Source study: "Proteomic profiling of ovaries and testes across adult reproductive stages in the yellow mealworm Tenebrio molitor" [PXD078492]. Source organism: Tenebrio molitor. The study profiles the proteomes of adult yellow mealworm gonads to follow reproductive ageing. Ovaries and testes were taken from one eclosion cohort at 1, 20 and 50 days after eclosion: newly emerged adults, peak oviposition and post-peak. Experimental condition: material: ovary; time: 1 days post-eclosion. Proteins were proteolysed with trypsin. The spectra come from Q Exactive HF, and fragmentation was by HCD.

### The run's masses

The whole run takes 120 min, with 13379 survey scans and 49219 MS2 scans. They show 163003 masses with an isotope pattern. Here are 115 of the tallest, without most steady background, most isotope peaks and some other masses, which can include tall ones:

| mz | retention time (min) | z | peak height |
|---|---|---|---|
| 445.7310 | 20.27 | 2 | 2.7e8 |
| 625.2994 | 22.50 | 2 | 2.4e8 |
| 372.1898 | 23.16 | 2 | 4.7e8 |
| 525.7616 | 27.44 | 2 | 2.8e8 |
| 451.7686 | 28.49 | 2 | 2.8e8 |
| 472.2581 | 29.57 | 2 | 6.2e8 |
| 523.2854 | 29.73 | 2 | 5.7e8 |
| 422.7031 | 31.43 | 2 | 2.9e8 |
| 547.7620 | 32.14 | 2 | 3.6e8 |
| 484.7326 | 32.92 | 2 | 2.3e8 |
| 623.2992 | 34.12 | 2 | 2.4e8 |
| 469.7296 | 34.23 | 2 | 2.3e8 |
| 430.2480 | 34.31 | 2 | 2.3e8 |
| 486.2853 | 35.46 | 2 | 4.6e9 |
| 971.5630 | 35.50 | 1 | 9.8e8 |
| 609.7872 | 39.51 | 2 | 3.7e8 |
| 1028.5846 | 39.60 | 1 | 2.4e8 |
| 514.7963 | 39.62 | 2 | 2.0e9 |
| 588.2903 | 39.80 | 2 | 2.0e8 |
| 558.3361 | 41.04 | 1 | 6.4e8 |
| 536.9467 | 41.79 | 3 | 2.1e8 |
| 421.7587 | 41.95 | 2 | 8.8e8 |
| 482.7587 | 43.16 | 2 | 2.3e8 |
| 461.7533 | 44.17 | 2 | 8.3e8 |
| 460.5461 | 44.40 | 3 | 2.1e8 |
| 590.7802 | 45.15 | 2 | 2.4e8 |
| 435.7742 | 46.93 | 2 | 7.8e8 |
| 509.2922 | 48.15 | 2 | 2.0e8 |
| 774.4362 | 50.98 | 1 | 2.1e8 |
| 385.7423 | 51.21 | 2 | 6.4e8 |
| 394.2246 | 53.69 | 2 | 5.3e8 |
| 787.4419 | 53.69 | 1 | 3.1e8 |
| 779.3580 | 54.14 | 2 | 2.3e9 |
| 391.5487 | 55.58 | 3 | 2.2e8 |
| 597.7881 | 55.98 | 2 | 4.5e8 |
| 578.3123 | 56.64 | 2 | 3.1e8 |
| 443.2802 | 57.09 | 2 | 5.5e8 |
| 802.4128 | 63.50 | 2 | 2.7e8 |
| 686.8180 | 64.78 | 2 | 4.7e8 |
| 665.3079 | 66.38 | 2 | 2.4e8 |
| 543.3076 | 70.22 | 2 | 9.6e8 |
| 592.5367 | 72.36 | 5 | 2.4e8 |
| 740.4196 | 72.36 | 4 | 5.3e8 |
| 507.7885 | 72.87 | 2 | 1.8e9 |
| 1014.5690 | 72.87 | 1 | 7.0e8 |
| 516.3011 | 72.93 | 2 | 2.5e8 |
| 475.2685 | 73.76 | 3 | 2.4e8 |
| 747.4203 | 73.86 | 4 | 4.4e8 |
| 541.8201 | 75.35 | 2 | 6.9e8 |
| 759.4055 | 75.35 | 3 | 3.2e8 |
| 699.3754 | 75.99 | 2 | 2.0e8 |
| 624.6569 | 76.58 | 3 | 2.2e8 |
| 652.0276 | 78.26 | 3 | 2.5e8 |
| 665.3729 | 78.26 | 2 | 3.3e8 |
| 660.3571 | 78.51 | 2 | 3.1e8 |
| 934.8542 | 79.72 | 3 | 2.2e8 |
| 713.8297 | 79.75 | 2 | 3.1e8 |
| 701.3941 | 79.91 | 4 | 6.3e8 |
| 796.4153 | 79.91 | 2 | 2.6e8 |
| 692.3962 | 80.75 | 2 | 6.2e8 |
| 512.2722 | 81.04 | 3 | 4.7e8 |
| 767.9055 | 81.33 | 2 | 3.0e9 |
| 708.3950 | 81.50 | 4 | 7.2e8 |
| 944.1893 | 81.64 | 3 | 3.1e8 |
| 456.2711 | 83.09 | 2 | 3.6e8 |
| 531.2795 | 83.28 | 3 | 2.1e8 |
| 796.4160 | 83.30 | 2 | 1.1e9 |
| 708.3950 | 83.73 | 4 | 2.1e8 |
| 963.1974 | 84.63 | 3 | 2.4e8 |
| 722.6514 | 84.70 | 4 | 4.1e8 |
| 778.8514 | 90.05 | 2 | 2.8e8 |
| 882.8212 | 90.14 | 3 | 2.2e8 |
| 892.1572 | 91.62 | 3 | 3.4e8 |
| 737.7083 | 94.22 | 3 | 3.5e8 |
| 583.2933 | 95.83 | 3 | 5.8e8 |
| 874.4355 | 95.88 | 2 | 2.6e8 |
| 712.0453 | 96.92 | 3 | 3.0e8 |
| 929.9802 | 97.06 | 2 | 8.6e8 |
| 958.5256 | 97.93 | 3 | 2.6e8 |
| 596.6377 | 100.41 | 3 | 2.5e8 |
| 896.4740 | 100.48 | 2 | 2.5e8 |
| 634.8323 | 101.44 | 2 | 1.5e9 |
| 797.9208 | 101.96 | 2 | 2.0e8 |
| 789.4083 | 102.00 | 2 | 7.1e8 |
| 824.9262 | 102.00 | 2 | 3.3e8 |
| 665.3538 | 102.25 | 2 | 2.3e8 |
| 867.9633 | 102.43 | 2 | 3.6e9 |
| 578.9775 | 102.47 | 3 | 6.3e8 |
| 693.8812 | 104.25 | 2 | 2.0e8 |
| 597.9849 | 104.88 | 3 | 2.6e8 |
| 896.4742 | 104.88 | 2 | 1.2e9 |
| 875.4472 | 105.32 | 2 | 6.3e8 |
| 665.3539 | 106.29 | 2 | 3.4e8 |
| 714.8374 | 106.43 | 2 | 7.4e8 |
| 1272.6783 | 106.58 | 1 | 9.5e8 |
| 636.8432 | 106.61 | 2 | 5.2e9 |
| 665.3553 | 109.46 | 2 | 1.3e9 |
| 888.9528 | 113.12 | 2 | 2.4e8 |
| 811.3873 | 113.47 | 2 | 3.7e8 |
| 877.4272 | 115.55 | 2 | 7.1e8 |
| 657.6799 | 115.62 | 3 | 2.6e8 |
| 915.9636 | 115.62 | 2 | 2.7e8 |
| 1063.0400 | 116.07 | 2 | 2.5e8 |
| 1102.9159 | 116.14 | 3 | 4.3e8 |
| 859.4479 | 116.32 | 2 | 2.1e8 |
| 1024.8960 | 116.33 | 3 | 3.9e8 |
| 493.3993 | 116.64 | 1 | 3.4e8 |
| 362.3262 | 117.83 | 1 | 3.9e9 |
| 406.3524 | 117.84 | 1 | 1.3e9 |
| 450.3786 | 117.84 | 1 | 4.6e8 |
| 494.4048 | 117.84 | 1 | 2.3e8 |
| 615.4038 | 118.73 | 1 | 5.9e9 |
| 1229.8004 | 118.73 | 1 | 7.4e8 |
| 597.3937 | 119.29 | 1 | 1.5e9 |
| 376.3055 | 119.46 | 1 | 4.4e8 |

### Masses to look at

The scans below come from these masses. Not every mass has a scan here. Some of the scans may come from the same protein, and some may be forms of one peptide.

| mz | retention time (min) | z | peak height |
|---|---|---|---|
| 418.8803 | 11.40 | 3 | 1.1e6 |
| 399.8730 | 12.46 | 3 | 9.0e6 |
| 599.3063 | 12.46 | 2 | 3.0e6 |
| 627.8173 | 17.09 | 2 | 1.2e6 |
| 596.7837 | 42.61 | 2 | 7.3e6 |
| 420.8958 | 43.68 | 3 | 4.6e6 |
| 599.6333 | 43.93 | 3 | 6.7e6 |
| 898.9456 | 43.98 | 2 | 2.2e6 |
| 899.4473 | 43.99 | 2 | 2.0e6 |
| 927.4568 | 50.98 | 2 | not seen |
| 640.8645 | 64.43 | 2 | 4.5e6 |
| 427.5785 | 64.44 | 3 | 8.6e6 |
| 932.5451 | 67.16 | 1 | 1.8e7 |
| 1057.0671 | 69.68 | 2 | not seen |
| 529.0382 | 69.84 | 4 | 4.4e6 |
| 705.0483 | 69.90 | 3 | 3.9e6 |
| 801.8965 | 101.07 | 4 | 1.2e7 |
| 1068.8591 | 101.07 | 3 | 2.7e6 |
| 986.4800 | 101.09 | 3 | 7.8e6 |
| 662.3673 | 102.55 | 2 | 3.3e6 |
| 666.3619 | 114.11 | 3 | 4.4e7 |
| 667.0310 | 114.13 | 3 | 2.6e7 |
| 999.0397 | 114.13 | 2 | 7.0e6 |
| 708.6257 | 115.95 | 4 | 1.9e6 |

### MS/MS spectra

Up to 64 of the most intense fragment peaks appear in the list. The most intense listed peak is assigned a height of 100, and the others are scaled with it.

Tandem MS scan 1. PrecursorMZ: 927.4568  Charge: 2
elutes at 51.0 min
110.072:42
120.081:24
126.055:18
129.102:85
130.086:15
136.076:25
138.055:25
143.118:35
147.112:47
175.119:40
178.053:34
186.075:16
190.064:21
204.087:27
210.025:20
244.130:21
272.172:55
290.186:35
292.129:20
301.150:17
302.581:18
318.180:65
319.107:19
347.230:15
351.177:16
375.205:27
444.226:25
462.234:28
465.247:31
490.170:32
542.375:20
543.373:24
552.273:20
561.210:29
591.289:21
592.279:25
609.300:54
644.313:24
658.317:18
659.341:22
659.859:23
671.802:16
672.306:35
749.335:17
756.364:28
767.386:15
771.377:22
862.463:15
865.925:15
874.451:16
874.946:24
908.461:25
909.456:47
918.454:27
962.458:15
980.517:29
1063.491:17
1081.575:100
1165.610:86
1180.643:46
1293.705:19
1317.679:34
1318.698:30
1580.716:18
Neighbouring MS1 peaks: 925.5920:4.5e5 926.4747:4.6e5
What each peak is:
- y11, 1165.610
- y1-H2O, 129.102
- y1, 147.112
- b13-NH3++, 672.306
- b4, 490.170
- b5, 561.210
- prec-H2O++, 918.454
- imm F, 120.081
- a1, 190.064
- internal-VGS, 244.130
- b2, 319.107
- y12, 1293.705
- b13-H2O++, 671.802
- y7, 767.386
- y1-NH3, 130.086
- y3, 347.230
Call: [+57.0215]-C[+57.0215]TNGAKPTTVGSEFTVK
Confidence in the match: 35%

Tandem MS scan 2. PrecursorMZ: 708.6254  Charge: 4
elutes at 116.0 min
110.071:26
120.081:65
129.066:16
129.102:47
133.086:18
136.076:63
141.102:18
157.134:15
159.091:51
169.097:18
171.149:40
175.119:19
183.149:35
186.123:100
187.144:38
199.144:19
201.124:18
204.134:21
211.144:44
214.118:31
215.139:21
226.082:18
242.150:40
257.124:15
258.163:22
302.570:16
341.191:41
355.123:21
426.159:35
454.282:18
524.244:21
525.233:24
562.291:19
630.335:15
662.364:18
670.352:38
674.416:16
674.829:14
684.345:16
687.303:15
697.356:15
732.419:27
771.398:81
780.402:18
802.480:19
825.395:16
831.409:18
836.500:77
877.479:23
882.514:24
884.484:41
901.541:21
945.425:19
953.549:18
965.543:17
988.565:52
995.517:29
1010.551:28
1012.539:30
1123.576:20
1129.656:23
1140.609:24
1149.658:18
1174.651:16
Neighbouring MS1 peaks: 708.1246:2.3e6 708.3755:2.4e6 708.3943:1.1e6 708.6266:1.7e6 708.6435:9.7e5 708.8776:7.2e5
What each peak is:
- y2-H2O, 186.123
- y7, 771.398
- imm Y, 136.076
- y1-H2O, 129.102
- y8, 884.484
- y3, 341.191
- y6, 670.352
- b4-NH3, 426.159
- y9, 1012.539
- y9-NH3, 995.517
- y13++, 732.419
- imm H, 110.071
- b5-NH3, 525.233
- y10, 1140.609
- b3-NH3, 355.123
- y2, 204.134
- b5-H2O, 524.244
- y10-NH3, 1123.576
- b8-NH3, 945.425
- y10-NH3++, 562.291
- b2-NH3, 226.082
- y4, 454.282
- b13-NH3++, 780.402
- b6-H2O, 687.303
- b11-H2O++, 674.829
Call: QNEAVYKEYIQPLIQQLTSELHGK as its M+2 isotope
Confidence in the match: 90%

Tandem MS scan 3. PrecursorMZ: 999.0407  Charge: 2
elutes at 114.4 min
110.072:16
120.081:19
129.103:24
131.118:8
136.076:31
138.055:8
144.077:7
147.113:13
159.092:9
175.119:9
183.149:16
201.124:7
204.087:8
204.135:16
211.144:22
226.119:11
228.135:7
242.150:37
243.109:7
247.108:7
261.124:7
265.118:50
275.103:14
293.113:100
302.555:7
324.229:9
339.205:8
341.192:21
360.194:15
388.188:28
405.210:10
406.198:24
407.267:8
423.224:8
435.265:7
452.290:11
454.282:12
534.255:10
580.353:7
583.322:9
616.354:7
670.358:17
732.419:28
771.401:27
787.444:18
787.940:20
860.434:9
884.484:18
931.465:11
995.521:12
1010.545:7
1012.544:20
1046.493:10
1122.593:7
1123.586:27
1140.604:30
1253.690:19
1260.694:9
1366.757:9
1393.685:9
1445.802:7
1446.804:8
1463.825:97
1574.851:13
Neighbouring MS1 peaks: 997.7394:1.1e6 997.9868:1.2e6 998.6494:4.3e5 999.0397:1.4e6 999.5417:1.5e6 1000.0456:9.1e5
What each peak is:
- b2, 293.113
- y13, 1463.825
- a2, 265.118
- internal-IQ, 242.150
- imm Y, 136.076
- y10, 1140.604
- b3-H2O, 388.188
- y13++, 732.419
- y10-NH3, 1123.586
- y7, 771.401
- b3, 406.198
- y1-H2O, 129.103
- internal-PL, 211.144
- y3, 341.192
- y14-NH3++, 787.940
- y9, 1012.544
- y11, 1253.690
- y14-H2O++, 787.444
- y8, 884.484
- y6, 670.358
- y2, 204.135
- imm H, 110.072
- internal-PL-CO, 183.149
- b2-H2O, 275.103
- y1, 147.113
- y14-NH3, 1574.851
- y9-NH3, 995.521
- y4, 454.282
- internal-IQPL, 452.290
- internal-QP, 226.119
- b4, 534.255
- y12, 1366.757
- y5, 583.322
- internal-PLI, 324.229
- internal-IQP, 339.205
- y13-NH3, 1446.804
- y10-H2O, 1122.593
- y13-H2O, 1445.802
Call: EYIQPLIQQLTSELHGK
Confidence in the match: 99%

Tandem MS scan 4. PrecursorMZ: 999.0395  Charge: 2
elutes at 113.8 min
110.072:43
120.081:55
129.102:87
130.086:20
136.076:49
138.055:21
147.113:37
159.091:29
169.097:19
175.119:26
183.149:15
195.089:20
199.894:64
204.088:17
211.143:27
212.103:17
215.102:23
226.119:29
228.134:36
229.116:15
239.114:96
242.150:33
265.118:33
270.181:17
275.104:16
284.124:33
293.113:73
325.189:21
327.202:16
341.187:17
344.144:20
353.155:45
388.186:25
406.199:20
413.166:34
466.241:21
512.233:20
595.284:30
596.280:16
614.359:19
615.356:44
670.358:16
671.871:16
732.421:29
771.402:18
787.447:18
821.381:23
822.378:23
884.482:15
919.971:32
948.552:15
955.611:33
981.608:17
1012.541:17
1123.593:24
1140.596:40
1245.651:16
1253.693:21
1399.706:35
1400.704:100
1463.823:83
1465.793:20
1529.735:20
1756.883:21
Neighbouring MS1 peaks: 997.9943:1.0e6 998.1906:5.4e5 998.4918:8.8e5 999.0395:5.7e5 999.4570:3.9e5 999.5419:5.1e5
The same precursor as scan 3. Recurring here: that scan's y6, y7, y8, y9, y10, y11, y13 and y13++.
What each peak is:
- y1-H2O, 129.102
- y13, 1463.823
- b2, 293.113
- imm Y, 136.076
- imm H, 110.072
- y10, 1140.596
- y1, 147.113
- a2, 265.118
- y13++, 732.421
- b3-H2O, 388.186
- y10-NH3, 1123.593
- y11, 1253.693
- y1-NH3, 130.086
- b3, 406.199
- y7, 771.402
- y14-H2O++, 787.447
- y9, 1012.541
- y3, 341.187
- y6, 670.358
- b2-H2O, 275.104
- y8, 884.482
Call: EYIQPLIQQLTSELHGK
Confidence in the match: 99%

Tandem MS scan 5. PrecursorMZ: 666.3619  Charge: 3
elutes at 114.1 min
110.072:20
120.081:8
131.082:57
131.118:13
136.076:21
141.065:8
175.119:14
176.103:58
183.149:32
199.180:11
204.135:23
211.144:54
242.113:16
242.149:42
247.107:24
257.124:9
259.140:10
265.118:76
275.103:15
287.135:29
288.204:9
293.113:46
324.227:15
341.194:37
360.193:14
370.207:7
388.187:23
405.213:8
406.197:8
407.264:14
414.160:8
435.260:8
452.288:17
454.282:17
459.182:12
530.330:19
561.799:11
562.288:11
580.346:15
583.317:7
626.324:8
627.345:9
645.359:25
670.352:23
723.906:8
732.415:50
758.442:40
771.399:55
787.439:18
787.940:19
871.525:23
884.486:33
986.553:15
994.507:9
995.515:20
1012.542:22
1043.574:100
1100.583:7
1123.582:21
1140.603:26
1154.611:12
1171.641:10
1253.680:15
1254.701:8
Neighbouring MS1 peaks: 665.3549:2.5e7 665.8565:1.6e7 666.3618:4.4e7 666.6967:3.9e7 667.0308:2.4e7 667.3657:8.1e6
Same neutral mass as scan 4, in a different charge state and at about the same time. Recurring here: that scan's y3, y6, y7, y8, y9, y10, y11 and y13++.
What each peak is:
- a2, 265.118
- y7, 771.399
- internal-PL, 211.144
- y13++, 732.415
- b2, 293.113
- internal-IQ, 242.149
- y3, 341.194
- y8, 884.486
- internal-PL-CO, 183.149
- y10, 1140.603
- y6, 670.352
- b3-H2O, 388.187
- y2, 204.135
- y9, 1012.542
- y10-NH3, 1123.582
- imm Y, 136.076
- imm H, 110.072
- y9-NH3, 995.515
- y14-H2O++ iso1, 787.940
- y14-H2O++, 787.439
- internal-IQPL, 452.288
- y4, 454.282
- internal-PLI, 324.227
- y11, 1253.680
- b2-H2O, 275.103
- internal-PLIQQ, 580.346
- y10-NH3++, 562.288
- y10-H2O++, 561.799
- internal-QQ, 257.124
- y11++, 627.345
- y13-NH3++, 723.906
- b3, 406.197
- internal-YIQ, 405.213
- y5, 583.317
- internal-IQQ, 370.207
Call: EYIQPLIQQLTSELHGK
Confidence in the match: 99%

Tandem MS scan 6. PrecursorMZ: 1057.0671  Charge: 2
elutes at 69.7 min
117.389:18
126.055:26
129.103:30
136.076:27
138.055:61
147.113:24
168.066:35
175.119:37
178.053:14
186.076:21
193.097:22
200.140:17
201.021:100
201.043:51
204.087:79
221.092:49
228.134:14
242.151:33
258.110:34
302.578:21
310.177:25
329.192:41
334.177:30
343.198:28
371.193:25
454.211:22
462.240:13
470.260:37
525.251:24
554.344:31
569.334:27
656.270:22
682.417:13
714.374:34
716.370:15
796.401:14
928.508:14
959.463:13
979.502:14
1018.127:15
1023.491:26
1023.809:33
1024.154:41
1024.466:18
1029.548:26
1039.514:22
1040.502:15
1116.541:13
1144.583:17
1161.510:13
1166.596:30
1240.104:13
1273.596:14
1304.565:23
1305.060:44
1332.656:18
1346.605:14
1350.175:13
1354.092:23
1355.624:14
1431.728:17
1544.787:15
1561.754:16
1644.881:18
What each peak is:
- b5, 470.260
- b3, 258.110
- y1-H2O, 129.103
- a4, 343.198
- imm Y, 136.076
- b6, 569.334
- y2, 310.177
- b4, 371.193
- y1, 147.113
- y11, 1332.656
- y12, 1431.728
- y13, 1544.787
- y12++, 716.370
- y16++, 928.508
- b7, 682.417
Call: AADIVVLVDTHKQNEAVYK
Confidence in the match: 99%

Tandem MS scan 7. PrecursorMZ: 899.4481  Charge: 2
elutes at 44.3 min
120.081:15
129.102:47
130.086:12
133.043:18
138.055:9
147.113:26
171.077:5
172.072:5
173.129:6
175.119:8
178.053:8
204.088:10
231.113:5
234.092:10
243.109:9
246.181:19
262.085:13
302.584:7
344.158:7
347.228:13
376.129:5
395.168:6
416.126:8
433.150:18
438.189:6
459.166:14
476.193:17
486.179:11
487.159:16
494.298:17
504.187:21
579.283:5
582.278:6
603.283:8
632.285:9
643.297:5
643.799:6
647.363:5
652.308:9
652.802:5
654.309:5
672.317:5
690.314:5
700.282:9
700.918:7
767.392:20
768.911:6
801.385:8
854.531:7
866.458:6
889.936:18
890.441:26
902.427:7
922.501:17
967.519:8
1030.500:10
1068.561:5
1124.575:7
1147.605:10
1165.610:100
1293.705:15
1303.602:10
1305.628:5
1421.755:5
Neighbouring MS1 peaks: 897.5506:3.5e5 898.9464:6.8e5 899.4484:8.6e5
What each peak is:
- y11, 1165.610
- y1-H2O, 129.102
- prec-NH3++, 890.441
- y1, 147.113
- b5, 504.187
- y7, 767.392
- y2, 246.181
- b4, 433.150
- prec-H2O++, 889.936
- a1, 133.043
- y4, 494.298
- a5, 476.193
- b5-NH3, 487.159
- y12, 1293.705
- imm F, 120.081
- b2, 262.085
- y3, 347.228
- y1-NH3, 130.086
- b5-H2O, 486.179
- b13, 1303.602
- a2, 234.092
- b10, 1030.500
- y11-H2O, 1147.605
- b13++, 652.308
- b6, 632.285
- internal-NGA, 243.109
- b4-NH3, 416.126
- y9, 967.519
- internal-TNGA, 344.158
- y8, 866.458
- b13-H2O++ iso1, 643.799
- y12++, 647.363
- b3, 376.129
- y10, 1068.561
- y14, 1421.755
- b13-H2O++, 643.297
- internal-NG, 172.072
Call: C[+57.0215]TNGAKPTTVGSEFTVK as its M+1 isotope
Confidence in the match: 99%

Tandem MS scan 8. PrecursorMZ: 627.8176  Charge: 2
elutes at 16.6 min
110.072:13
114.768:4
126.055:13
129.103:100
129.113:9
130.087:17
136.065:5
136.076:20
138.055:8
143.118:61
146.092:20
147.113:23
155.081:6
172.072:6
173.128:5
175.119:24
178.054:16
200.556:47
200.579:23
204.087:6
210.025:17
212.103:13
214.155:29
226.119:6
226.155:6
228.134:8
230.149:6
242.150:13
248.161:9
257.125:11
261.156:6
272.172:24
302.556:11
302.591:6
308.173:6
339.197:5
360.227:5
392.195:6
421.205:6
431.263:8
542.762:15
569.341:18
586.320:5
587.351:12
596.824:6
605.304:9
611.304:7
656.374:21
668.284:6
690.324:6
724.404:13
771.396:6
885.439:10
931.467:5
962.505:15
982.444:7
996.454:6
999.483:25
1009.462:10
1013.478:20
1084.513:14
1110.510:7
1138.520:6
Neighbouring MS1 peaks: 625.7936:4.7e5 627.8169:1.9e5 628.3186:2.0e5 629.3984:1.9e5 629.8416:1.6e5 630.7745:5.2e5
What each peak is:
- y1-H2O, 129.103
- a1, 143.118
- a2, 214.155
- y1, 147.113
- y10, 1013.478
- y1-NH3, 130.087
- y11++, 542.762
- y11, 1084.513
- imm H, 110.072
- b2, 242.150
- y8, 724.404
- y7, 587.351
- b10, 1009.462
- internal-GVA, 228.134
- y5, 431.263
- b5, 668.284
- y10-NH3, 996.454
- y4, 360.227
Call: [+57.0215]-LAC[+57.0215]EHGVAGGVK
Confidence in the match: 85%

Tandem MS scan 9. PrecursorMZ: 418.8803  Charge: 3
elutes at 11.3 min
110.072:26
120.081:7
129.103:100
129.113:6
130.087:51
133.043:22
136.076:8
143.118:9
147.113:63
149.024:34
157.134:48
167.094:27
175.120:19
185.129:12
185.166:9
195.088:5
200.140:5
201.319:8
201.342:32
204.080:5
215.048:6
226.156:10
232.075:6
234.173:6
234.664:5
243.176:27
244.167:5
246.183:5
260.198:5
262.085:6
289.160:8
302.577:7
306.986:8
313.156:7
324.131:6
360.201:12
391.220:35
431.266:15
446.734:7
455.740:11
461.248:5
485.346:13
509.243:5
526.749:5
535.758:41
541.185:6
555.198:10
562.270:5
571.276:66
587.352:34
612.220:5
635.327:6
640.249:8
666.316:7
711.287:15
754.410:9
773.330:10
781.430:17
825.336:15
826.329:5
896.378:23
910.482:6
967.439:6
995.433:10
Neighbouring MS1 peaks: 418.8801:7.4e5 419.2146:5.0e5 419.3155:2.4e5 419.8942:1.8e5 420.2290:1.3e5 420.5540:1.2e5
Same neutral mass as scan 8, in a different charge state, but 5 min earlier. A modification may sit on another residue here, which would move the fragments between the two sites. The peaks in common include scan 8's y1, y5 and y7.
What each peak is:
- y1-H2O, 129.103
- y11++, 571.276
- y1, 147.113
- y1-NH3, 130.087
- a2, 157.134
- y10++, 535.758
- y8++, 391.220
- y7, 587.352
- imm H, 110.072
- imm C(cam), 133.043
- y8, 781.430
- y5, 431.266
- b2, 185.129
- y9++, 455.740
- internal-AC[+57.0215]EH[+57.0215], 555.198
- y9-H2O++, 446.734
- y9, 910.482
- internal-EH[+57.0215], 324.131
- internal-C[+57.0215]EH[+57.0215]G, 541.185
- internal-AC[+57.0215], 232.075
- y2, 246.183
- y10-H2O++, 526.749
- y11-H2O++, 562.270
- internal-AC[+57.0215]-CO, 204.080
Call: LAC[+57.0215]EH[+57.0215]GVAGGVK
Confidence in the match: 75%

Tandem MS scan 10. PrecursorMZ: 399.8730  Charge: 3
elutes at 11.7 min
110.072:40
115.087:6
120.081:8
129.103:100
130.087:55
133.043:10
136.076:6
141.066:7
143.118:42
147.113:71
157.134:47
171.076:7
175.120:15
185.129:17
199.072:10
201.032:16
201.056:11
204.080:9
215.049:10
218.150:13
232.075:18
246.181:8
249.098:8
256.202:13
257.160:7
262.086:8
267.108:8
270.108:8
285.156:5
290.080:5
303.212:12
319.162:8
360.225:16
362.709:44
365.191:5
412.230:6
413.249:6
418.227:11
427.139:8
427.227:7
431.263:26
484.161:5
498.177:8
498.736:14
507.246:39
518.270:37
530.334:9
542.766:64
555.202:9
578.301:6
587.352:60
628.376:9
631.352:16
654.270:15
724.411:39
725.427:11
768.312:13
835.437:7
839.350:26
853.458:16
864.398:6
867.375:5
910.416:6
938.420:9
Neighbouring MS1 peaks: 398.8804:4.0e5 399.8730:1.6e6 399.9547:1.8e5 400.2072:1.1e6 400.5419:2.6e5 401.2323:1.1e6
Against scan 8, this peptide measures about 57.02 Da lighter. Recurring here: that scan's y1, y4, y5, y7, y8 and y11++. Shifted by that mass: scan 8's b2 to 185.129.
What each peak is:
- y1-H2O, 129.103
- y1, 147.113
- y11++, 542.766
- y7, 587.352
- y1-NH3, 130.087
- a2, 157.134
- y8++, 362.709
- imm H, 110.072
- y10++, 507.246
- y8, 724.411
- y5, 431.263
- internal-AC[+57.0215], 232.075
- b2, 185.129
- y4, 360.225
- y9, 853.458
- y10-NH3++, 498.736
- y9-H2O++, 418.227
- imm C(cam), 133.043
- y6, 530.334
- internal-AC[+57.0215]-CO, 204.080
- internal-EH-H2O, 249.098
- internal-C[+57.0215]EH, 427.139
- internal-C[+57.0215]E-CO, 262.086
- internal-AC[+57.0215]EH, 498.177
- internal-EH, 267.108
- y2, 246.181
- y9++, 427.227
- y9-H2O, 835.437
- y9+++, 285.156
- internal-HGVA, 365.191
- internal-C[+57.0215]E, 290.080
- internal-C[+57.0215]EHG, 484.161
Call: LAC[+57.0215]EHGVAGGVK
Confidence in the match: 99%

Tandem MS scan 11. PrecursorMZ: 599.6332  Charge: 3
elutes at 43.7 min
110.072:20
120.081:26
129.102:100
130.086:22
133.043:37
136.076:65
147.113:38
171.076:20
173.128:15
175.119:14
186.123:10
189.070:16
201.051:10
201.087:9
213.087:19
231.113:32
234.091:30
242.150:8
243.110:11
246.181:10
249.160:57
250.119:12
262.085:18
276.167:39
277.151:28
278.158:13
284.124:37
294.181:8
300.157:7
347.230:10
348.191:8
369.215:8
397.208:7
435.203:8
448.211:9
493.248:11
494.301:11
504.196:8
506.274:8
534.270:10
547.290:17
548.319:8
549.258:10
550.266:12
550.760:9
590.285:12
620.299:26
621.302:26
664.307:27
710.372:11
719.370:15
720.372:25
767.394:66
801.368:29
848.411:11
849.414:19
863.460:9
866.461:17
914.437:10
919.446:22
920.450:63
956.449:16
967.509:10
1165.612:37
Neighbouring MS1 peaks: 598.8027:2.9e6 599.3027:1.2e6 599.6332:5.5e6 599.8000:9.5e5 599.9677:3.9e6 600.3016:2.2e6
What each peak is:
- y1-H2O, 129.102
- y7, 767.394
- y1, 147.113
- a1, 133.043
- y11, 1165.612
- a2, 234.091
- imm F, 120.081
- y1-NH3, 130.086
- b2, 262.085
- y8, 866.461
- y6, 710.372
- y4, 494.301
- internal-NGA, 243.110
- y9, 967.509
- y3, 347.230
- y2, 246.181
- internal-PTT, 300.157
Call: C[+57.0215]TNGAKPTTVGSEFTVK
Confidence in the match: 99%
Likely also present: YLAEVATGDTR [z=2] - y1 175.119, y2 276.167, b3 348.191, y6 620.299, y7 719.370, y8 848.411, y9 919.446

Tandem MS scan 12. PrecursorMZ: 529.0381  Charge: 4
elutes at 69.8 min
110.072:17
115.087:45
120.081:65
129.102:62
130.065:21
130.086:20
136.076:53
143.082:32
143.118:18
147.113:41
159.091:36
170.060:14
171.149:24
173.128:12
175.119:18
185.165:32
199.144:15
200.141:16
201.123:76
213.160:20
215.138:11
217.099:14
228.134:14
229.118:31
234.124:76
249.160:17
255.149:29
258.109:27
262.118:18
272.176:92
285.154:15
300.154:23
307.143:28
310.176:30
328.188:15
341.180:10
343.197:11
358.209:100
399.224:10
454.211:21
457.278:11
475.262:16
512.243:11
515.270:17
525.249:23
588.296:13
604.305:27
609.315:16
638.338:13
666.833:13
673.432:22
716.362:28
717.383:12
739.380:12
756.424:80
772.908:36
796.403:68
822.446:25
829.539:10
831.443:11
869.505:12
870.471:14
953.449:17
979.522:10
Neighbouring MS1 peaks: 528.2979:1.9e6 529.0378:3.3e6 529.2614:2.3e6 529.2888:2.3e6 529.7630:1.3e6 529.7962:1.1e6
The same neutral mass as scan 6, at another charge and at about the same time. The peaks in common include that scan's b3, y1, y2 and y12++.
What each peak is:
- y1-H2O, 129.102
- imm Y, 136.076
- a2, 115.087
- y1, 147.113
- y13++, 772.908
- b2, 143.082
- y2, 310.176
- y12++, 716.362
- b3, 258.109
- y14++, 822.446
- internal-ADI, 300.154
- y1-NH3, 130.086
- imm H, 110.072
- internal-DIV, 328.188
- y11++, 666.833
- y8, 979.522
- internal-ADIV, 399.224
Call: AADIVVLVDTHKQNEAVYK
Confidence in the match: 99%
Likely also present: NFGTLAFC[+57.0215]K [z=2] - b2 262.118, y2 307.143, y3 454.211, y4 525.249, y5 638.338, y6 739.380, y7 796.403

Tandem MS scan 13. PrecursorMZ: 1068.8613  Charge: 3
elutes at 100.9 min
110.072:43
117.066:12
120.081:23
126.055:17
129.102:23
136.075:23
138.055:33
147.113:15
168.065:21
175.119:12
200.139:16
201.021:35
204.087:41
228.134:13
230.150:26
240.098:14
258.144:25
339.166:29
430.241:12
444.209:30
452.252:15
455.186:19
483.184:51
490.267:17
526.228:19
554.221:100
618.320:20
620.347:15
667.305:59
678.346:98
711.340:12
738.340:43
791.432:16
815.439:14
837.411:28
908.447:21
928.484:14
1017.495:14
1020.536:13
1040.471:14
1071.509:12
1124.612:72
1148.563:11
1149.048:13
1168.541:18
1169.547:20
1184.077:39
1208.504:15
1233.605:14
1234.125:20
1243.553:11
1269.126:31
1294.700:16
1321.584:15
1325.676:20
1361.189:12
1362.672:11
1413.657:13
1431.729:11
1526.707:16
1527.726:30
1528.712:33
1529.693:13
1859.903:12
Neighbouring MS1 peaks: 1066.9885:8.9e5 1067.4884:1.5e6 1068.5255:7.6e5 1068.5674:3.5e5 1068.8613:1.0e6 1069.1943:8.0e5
What each peak is:
- b5, 554.221
- y6, 678.346
- y10, 1124.612
- b6, 667.305
- b4, 483.184
- b7, 738.340
- imm H, 110.072
- y21++, 1184.077
- y23++, 1269.126
- b8, 837.411
- imm Y, 136.075
- imm F, 120.081
- y1-H2O, 129.102
- b9, 908.447
- y24++, 1325.676
- a4, 455.186
- a5, 526.228
- y7, 791.432
- y2-H2O, 200.139
- y1, 147.113
- y22++, 1233.605
- y18++, 1017.495
- b19++, 1040.471
- y8, 928.484
- b10, 1071.509
- y25++, 1361.189
- y20++, 1148.563
Call: DTEHAIAVAYVAEC[+57.0215]NQHGIPVHLPSEFAK as its M+1 isotope
Confidence in the match: 98%

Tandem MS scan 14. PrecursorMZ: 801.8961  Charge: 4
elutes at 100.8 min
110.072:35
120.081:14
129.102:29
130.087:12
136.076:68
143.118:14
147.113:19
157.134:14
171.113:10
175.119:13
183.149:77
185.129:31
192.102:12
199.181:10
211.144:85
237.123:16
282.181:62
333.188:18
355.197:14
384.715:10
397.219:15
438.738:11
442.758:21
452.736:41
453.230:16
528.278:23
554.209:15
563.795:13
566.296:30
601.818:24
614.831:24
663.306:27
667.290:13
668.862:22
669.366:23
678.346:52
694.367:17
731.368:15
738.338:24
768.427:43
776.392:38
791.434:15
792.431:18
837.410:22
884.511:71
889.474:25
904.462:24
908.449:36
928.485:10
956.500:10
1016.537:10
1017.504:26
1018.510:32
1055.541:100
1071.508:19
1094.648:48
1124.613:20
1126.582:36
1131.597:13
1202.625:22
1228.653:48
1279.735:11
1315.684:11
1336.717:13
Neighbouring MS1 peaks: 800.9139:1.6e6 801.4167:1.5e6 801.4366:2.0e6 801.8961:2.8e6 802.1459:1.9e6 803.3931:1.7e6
What each peak is:
- imm Y, 136.076
- y6, 678.346
- b9, 908.449
- imm H, 110.072
- y1-H2O, 129.102
- y18++, 1017.504
- b7, 738.338
- b8, 837.410
- y10, 1124.613
- y1, 147.113
- b10, 1071.508
- y7 iso1, 792.431
- y7, 791.434
- imm F, 120.081
- y1-NH3, 130.087
- y8, 928.485
Call: DTEHAIAVAYVAEC[+57.0215]NQHGIPVHLPSEFAK as its M+1 isotope
Confidence in the match: 90%

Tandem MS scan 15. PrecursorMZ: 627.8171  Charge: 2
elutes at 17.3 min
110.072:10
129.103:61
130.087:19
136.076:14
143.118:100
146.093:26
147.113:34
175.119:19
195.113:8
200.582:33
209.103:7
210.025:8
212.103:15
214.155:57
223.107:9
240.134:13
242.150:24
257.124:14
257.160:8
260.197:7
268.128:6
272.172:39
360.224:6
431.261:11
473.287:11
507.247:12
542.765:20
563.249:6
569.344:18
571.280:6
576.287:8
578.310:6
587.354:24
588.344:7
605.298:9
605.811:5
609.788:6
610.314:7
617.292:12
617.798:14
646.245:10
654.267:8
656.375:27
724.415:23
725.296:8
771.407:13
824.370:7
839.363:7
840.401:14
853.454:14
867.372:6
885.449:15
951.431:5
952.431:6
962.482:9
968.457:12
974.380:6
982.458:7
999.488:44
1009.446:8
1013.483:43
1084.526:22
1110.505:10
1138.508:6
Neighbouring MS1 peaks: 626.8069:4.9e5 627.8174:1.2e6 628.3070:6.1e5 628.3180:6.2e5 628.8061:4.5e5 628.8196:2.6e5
Same precursor as scan 8. Recurring here: scan 8's y1, y4, y5, y7, y8, y10, y11 and y11++.
What each peak is:
- a1, 143.118
- y1-H2O, 129.103
- a2, 214.155
- y10, 1013.483
- y1, 147.113
- b2, 242.150
- y7, 587.354
- y8, 724.415
- y11, 1084.526
- y11++, 542.765
- y1-NH3, 130.087
- y9, 853.454
- y10++, 507.247
- y5, 431.261
- imm H, 110.072
- b10, 1009.446
- b6, 725.296
- b7, 824.370
- y4, 360.224
- b9, 952.431
Call: [+57.0215]-LAC[+57.0215]EHGVAGGVK
Confidence in the match: 75%

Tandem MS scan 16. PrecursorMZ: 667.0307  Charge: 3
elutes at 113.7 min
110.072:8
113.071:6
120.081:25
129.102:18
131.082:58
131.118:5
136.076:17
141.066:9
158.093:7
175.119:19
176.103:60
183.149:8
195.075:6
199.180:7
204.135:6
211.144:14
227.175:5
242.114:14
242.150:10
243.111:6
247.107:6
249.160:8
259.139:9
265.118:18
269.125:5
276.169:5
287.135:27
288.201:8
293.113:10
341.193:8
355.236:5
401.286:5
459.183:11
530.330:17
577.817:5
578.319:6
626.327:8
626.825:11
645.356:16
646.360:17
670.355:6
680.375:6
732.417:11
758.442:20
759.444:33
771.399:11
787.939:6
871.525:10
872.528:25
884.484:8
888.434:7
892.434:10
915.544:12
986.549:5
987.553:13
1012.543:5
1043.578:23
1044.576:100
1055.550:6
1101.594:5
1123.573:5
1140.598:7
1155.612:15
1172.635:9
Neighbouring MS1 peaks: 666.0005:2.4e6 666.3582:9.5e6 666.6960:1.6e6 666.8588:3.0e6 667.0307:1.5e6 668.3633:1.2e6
What each peak is:
- y1-H2O, 129.102
- a2, 265.118
- imm Y, 136.076
- y13++, 732.417
- y7, 771.399
- b2, 293.113
- y3, 341.193
- imm H, 110.072
- y8, 884.484
- y10, 1140.598
- y2, 204.135
- y6, 670.355
- y14-NH3++, 787.939
- y9, 1012.543
- y10-NH3, 1123.573
Call: EYIQPLIQQLTSELHGK as its M+2 isotope
Confidence in the match: 90%

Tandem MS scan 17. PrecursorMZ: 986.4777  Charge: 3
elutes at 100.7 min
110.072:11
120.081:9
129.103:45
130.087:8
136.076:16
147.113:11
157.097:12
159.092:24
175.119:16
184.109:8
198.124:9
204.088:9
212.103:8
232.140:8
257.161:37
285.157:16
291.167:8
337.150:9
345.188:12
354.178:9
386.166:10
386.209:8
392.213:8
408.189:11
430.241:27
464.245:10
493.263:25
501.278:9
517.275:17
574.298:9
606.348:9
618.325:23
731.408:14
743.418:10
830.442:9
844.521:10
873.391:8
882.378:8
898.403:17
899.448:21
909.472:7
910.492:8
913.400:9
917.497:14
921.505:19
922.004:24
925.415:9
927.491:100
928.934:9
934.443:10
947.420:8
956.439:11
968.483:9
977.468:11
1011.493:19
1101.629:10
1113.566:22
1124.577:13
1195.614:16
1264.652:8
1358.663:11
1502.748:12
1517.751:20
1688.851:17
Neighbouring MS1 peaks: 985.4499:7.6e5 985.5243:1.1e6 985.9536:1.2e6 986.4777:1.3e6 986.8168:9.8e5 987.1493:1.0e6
What each peak is:
- y9, 927.491
- a2, 129.103
- y5, 493.263
- imm W, 159.092
- y10, 1113.566
- b9, 1011.493
- b8, 898.403
- imm Y, 136.076
- b11, 1195.614
- b10, 1124.577
- b2, 157.097
- imm H, 110.072
- b12, 1358.663
- y1, 147.113
- b4, 386.166
- y7, 743.418
- y9++, 464.245
- y6, 606.348
- y8, 830.442
- imm F, 120.081
- y3, 291.167
- y1-NH3, 130.087
- y4, 392.213
- y9-H2O, 909.472
Call: GVNDVEFHIIAYGGENQWPSHITTGSK as its M+1 isotope
Confidence in the match: 85%
Runners-up: GVNDVEFHIIAYGGEN[+0.9840]QWPSHITTGSK (10%)
Deamidation and a 13C precursor both add about 1 Da.

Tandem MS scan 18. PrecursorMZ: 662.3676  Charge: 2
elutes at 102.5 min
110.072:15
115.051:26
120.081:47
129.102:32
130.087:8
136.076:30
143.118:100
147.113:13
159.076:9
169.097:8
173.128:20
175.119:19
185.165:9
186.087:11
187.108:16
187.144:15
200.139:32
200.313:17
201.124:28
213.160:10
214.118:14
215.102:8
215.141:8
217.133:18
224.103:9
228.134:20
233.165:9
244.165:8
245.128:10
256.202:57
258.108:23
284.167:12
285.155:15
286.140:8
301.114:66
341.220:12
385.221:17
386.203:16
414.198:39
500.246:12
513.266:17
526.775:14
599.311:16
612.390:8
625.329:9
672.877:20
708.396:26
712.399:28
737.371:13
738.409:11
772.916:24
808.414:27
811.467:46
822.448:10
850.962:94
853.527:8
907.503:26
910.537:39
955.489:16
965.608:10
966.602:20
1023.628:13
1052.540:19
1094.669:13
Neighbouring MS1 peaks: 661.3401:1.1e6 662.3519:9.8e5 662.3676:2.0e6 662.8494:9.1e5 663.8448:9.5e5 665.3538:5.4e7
What each peak is:
- b3, 301.114
- y7, 811.467
- y8, 910.537
- b4, 414.198
- y1-H2O, 129.102
- y6, 712.399
- b1, 115.051
- b5, 513.266
- y3, 385.221
- y5, 599.311
- a4, 386.203
- imm H, 110.072
- y1, 147.113
- y9, 1023.628
- y4, 500.246
- b2, 186.087
- y1-NH3, 130.087
Call: [+43.0058]-AADIVVLVDTHK
Confidence in the match: 90%

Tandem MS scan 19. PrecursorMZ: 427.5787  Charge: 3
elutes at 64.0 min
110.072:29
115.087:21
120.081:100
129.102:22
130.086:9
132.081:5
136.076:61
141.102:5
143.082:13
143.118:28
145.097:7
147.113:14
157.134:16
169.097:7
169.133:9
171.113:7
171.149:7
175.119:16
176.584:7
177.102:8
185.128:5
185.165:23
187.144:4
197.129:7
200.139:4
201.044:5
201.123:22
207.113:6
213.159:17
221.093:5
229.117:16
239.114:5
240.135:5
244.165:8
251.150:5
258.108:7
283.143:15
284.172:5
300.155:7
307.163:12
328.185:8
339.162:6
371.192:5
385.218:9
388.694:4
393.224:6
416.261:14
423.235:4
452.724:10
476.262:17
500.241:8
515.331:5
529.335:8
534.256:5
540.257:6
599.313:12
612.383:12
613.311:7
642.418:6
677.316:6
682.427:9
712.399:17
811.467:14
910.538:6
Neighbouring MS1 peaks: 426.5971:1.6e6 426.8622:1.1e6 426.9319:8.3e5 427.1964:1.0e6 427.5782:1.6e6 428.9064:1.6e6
Relative to scan 18, this peptide measures about 43.01 Da lighter. The peaks in common include scan 18's y1, y3, y4, y5, y6, y7 and y8. Moved by the same mass: that scan's b2 to 143.082, b3 to 258.108, b4 to 371.192.
What each peak is:
- imm H, 110.072
- y1-H2O, 129.102
- a2, 115.087
- y6, 712.399
- y7, 811.467
- y1, 147.113
- b2, 143.082
- y5, 599.313
- y3, 385.218
- y1-NH3, 130.086
- y4, 500.241
- internal-DIV, 328.185
- b3, 258.108
- internal-ADI, 300.155
- y8, 910.538
- y2, 284.172
- b4, 371.192
Call: AADIVVLVDTHK
Confidence in the match: 99%

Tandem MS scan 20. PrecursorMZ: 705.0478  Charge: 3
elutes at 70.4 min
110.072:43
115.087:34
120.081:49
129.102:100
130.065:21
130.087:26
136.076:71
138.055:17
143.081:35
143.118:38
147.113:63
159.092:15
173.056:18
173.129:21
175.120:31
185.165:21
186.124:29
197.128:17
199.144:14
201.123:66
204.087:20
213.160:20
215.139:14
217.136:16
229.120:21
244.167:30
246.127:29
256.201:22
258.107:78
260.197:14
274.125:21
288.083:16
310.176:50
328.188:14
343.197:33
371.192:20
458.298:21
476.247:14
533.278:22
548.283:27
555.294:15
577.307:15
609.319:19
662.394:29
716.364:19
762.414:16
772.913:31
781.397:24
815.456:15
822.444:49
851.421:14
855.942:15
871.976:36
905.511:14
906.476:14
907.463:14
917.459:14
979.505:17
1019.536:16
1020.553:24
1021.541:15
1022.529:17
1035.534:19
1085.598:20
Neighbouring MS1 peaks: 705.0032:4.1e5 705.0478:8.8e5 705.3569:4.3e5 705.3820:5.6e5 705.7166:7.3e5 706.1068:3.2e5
Same neutral mass as scan 12, at another charge. Recurring here: that scan's b2, b3, y1, y2, y8, y12++, y13++ and y14++.
What each peak is:
- y1-H2O, 129.102
- b3, 258.107
- imm Y, 136.076
- y1, 147.113
- y2, 310.176
- y14++, 822.444
- imm H, 110.072
- y15++, 871.976
- b2, 143.081
- a2, 115.087
- a4, 343.197
- y13++, 772.913
- y1-NH3, 130.087
- b4, 371.192
- y12++, 716.364
- y5, 609.319
- y8, 979.505
- y18++, 1021.541
- internal-DIV, 328.188
- y7, 851.421
Call: AADIVVLVDTHKQNEAVYK
Confidence in the match: 99%

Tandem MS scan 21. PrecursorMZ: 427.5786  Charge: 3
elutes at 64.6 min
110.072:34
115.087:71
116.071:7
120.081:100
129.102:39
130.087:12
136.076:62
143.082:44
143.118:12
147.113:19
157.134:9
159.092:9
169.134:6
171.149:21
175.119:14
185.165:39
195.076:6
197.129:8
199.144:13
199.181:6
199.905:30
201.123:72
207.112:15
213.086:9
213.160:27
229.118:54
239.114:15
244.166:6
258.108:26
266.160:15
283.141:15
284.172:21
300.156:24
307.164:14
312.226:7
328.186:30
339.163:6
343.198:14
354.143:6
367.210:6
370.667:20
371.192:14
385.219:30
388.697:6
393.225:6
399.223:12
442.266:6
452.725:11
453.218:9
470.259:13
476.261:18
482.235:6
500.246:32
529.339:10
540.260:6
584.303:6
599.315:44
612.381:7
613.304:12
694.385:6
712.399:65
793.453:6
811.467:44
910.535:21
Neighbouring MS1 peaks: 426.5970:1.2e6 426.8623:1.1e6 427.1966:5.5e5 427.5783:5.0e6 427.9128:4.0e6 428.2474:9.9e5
The same precursor as scan 19. Recurring here: that scan's y1, y2, y3, y4, y5, y6, y7 and y8.
What each peak is:
- a2, 115.087
- y6, 712.399
- y5, 599.315
- y7, 811.467
- b2, 143.082
- y1-H2O, 129.102
- imm H, 110.072
- y4, 500.246
- y3, 385.219
- internal-DIV, 328.186
- b3, 258.108
- internal-ADI, 300.156
- y8, 910.535
- y2, 284.172
- y1, 147.113
- y2-H2O, 266.160
- a4, 343.198
- b4, 371.192
- b5, 470.259
- y1-NH3, 130.087
- internal-ADIV, 399.223
- internal-IVV, 312.226
- a5, 442.266
- y4-H2O, 482.235
- y3-H2O, 367.210
- internal-DTH, 354.143
- y7-H2O, 793.453
- y6-H2O, 694.385
Call: AADIVVLVDTHK
Confidence in the match: 99%

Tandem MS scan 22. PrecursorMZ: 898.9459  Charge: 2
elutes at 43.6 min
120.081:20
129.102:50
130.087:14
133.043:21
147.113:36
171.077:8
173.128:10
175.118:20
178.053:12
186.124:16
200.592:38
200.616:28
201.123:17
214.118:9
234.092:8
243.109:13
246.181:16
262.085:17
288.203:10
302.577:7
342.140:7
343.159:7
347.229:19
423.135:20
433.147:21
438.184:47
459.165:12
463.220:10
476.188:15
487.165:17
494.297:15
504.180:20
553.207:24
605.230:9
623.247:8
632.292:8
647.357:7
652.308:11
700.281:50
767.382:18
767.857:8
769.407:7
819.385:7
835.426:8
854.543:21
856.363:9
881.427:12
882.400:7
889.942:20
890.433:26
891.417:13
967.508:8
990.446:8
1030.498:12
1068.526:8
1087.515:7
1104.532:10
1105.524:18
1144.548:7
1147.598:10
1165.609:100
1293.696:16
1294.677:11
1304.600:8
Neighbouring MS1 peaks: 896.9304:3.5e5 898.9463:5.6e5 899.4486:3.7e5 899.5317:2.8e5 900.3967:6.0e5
The same neutral mass as scan 11, at another charge and at about the same time. Recurring here: that scan's b2, y1, y2, y3, y4, y7, y9 and y11.
What each peak is:
- y11, 1165.609
- y1-H2O, 129.102
- y1, 147.113
- prec-NH3++, 890.433
- b4, 433.147
- a1, 133.043
- prec-H2O++, 889.942
- b5, 504.180
- imm F, 120.081
- y3, 347.229
- y7, 767.382
- b2, 262.085
- internal-TV, 201.123
- b5-NH3, 487.165
- y2, 246.181
- y12, 1293.696
- y4, 494.297
- a5, 476.188
- y1-NH3, 130.087
- internal-NGA, 243.109
- b10, 1030.498
- b13++, 652.308
- y11-H2O, 1147.598
- internal-TV-CO, 173.128
- y9, 967.508
- a2, 234.092
- b11, 1087.515
- y12++, 647.357
Call: C[+57.0215]TNGAKPTTVGSEFTVK
Confidence in the match: 99%

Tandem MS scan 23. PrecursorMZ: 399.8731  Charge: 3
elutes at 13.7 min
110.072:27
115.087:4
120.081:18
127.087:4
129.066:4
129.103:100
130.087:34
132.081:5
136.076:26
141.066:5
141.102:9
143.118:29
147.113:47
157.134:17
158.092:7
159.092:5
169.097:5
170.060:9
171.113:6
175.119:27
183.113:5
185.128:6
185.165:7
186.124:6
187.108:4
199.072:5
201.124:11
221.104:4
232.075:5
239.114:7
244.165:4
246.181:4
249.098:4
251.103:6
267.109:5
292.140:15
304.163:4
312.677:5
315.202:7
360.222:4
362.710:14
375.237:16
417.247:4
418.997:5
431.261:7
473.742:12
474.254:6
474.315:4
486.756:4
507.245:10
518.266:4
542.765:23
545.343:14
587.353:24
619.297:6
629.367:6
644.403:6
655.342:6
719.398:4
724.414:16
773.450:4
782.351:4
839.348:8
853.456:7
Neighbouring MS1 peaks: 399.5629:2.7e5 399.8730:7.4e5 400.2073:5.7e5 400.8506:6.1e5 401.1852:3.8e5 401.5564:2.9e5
The same precursor as scan 10, but 2 min later. Shared peaks include scan 10's y4, y5, y7, y8, y8++, y9, y10++ and y11++.
What each peak is:
- y1-H2O, 129.103
- y1, 147.113
- y1-NH3, 130.087
- imm H, 110.072
- y7, 587.353
- y11++, 542.765
- a2, 157.134
- y8, 724.414
- y8++, 362.710
- y10++, 507.245
- y5, 431.261
- y9, 853.456
- b2, 185.128
- y2, 246.181
- y4, 360.222
Call: LAC[+57.0215]EHGVAGGVK
Confidence in the match: 99%

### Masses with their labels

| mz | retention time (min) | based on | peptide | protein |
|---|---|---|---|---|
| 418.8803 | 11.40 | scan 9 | LAC[+57.0215]EH[+57.0215]GVAGGVK (uncertain) | Apolipophorin (A0A8J6LD42), if the peptide is right |
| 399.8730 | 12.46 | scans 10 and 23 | LAC[+57.0215]EHGVAGGVK | Apolipophorin (A0A8J6LD42) |
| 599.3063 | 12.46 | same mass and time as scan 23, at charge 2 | LAC[+57.0215]EHGVAGGVK | Apolipophorin (A0A8J6LD42) |
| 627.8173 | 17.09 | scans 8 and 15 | [+57.0215]-LAC[+57.0215]EHGVAGGVK | Apolipophorin (A0A8J6LD42) |
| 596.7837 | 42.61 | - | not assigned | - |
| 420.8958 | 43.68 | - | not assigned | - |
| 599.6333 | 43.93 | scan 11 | C[+57.0215]TNGAKPTTVGSEFTVK | Apolipophorin (A0A8J6LD42) |
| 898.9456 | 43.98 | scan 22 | C[+57.0215]TNGAKPTTVGSEFTVK | Apolipophorin (A0A8J6LD42) |
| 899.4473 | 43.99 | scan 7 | C[+57.0215]TNGAKPTTVGSEFTVK as its M+1 isotope | Apolipophorin (A0A8J6LD42) |
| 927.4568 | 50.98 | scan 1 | [+57.0215]-C[+57.0215]TNGAKPTTVGSEFTVK (only a guess) | Apolipophorin (A0A8J6LD42), if the peptide is right |
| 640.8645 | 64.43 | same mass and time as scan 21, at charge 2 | AADIVVLVDTHK | Apolipophorin (A0A8J6LD42) |
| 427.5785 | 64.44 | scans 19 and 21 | AADIVVLVDTHK | Apolipophorin (A0A8J6LD42) |
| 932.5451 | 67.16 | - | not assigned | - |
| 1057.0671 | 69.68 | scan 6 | AADIVVLVDTHKQNEAVYK | Apolipophorin (A0A8J6LD42) |
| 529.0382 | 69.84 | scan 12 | AADIVVLVDTHKQNEAVYK | Apolipophorin (A0A8J6LD42) |
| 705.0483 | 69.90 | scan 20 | AADIVVLVDTHKQNEAVYK | Apolipophorin (A0A8J6LD42) |
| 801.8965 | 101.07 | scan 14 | DTEHAIAVAYVAEC[+57.0215]NQHGIPVHLPSEFAK as its M+1 isotope | Apolipophorin (A0A8J6LD42) |
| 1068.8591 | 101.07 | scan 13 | DTEHAIAVAYVAEC[+57.0215]NQHGIPVHLPSEFAK as its M+1 isotope | Apolipophorin (A0A8J6LD42) |
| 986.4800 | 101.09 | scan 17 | GVNDVEFHIIAYGGENQWPSHITTGSK as its M+1 isotope | Apolipophorin (A0A8J6LD42) |
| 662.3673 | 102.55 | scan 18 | [+43.0058]-AADIVVLVDTHK | Apolipophorin (A0A8J6LD42) |
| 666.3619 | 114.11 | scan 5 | EYIQPLIQQLTSELHGK | Apolipophorin (A0A8J6LD42) |
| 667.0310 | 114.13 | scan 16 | EYIQPLIQQLTSELHGK as its M+2 isotope | Apolipophorin (A0A8J6LD42) |
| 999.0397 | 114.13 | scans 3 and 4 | EYIQPLIQQLTSELHGK | Apolipophorin (A0A8J6LD42) |
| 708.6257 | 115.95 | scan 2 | QNEAVYKEYIQPLIQQLTSELHGK as its M+2 isotope | Apolipophorin (A0A8J6LD42) |

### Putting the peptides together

- Scans 2, 3, 4, 5, 6, 7, 8, 10, 11, 12, 13, 14, 16, 17, 18, 19, 20, 21, 22 and 23: 8 peptides of Apolipophorin (GEV33_014302, A0A8J6LD42). These scans cover residues 2996-3053 and 3058-3120 of its 3355 residues. Scans 1, 9 and 15 may belong here too.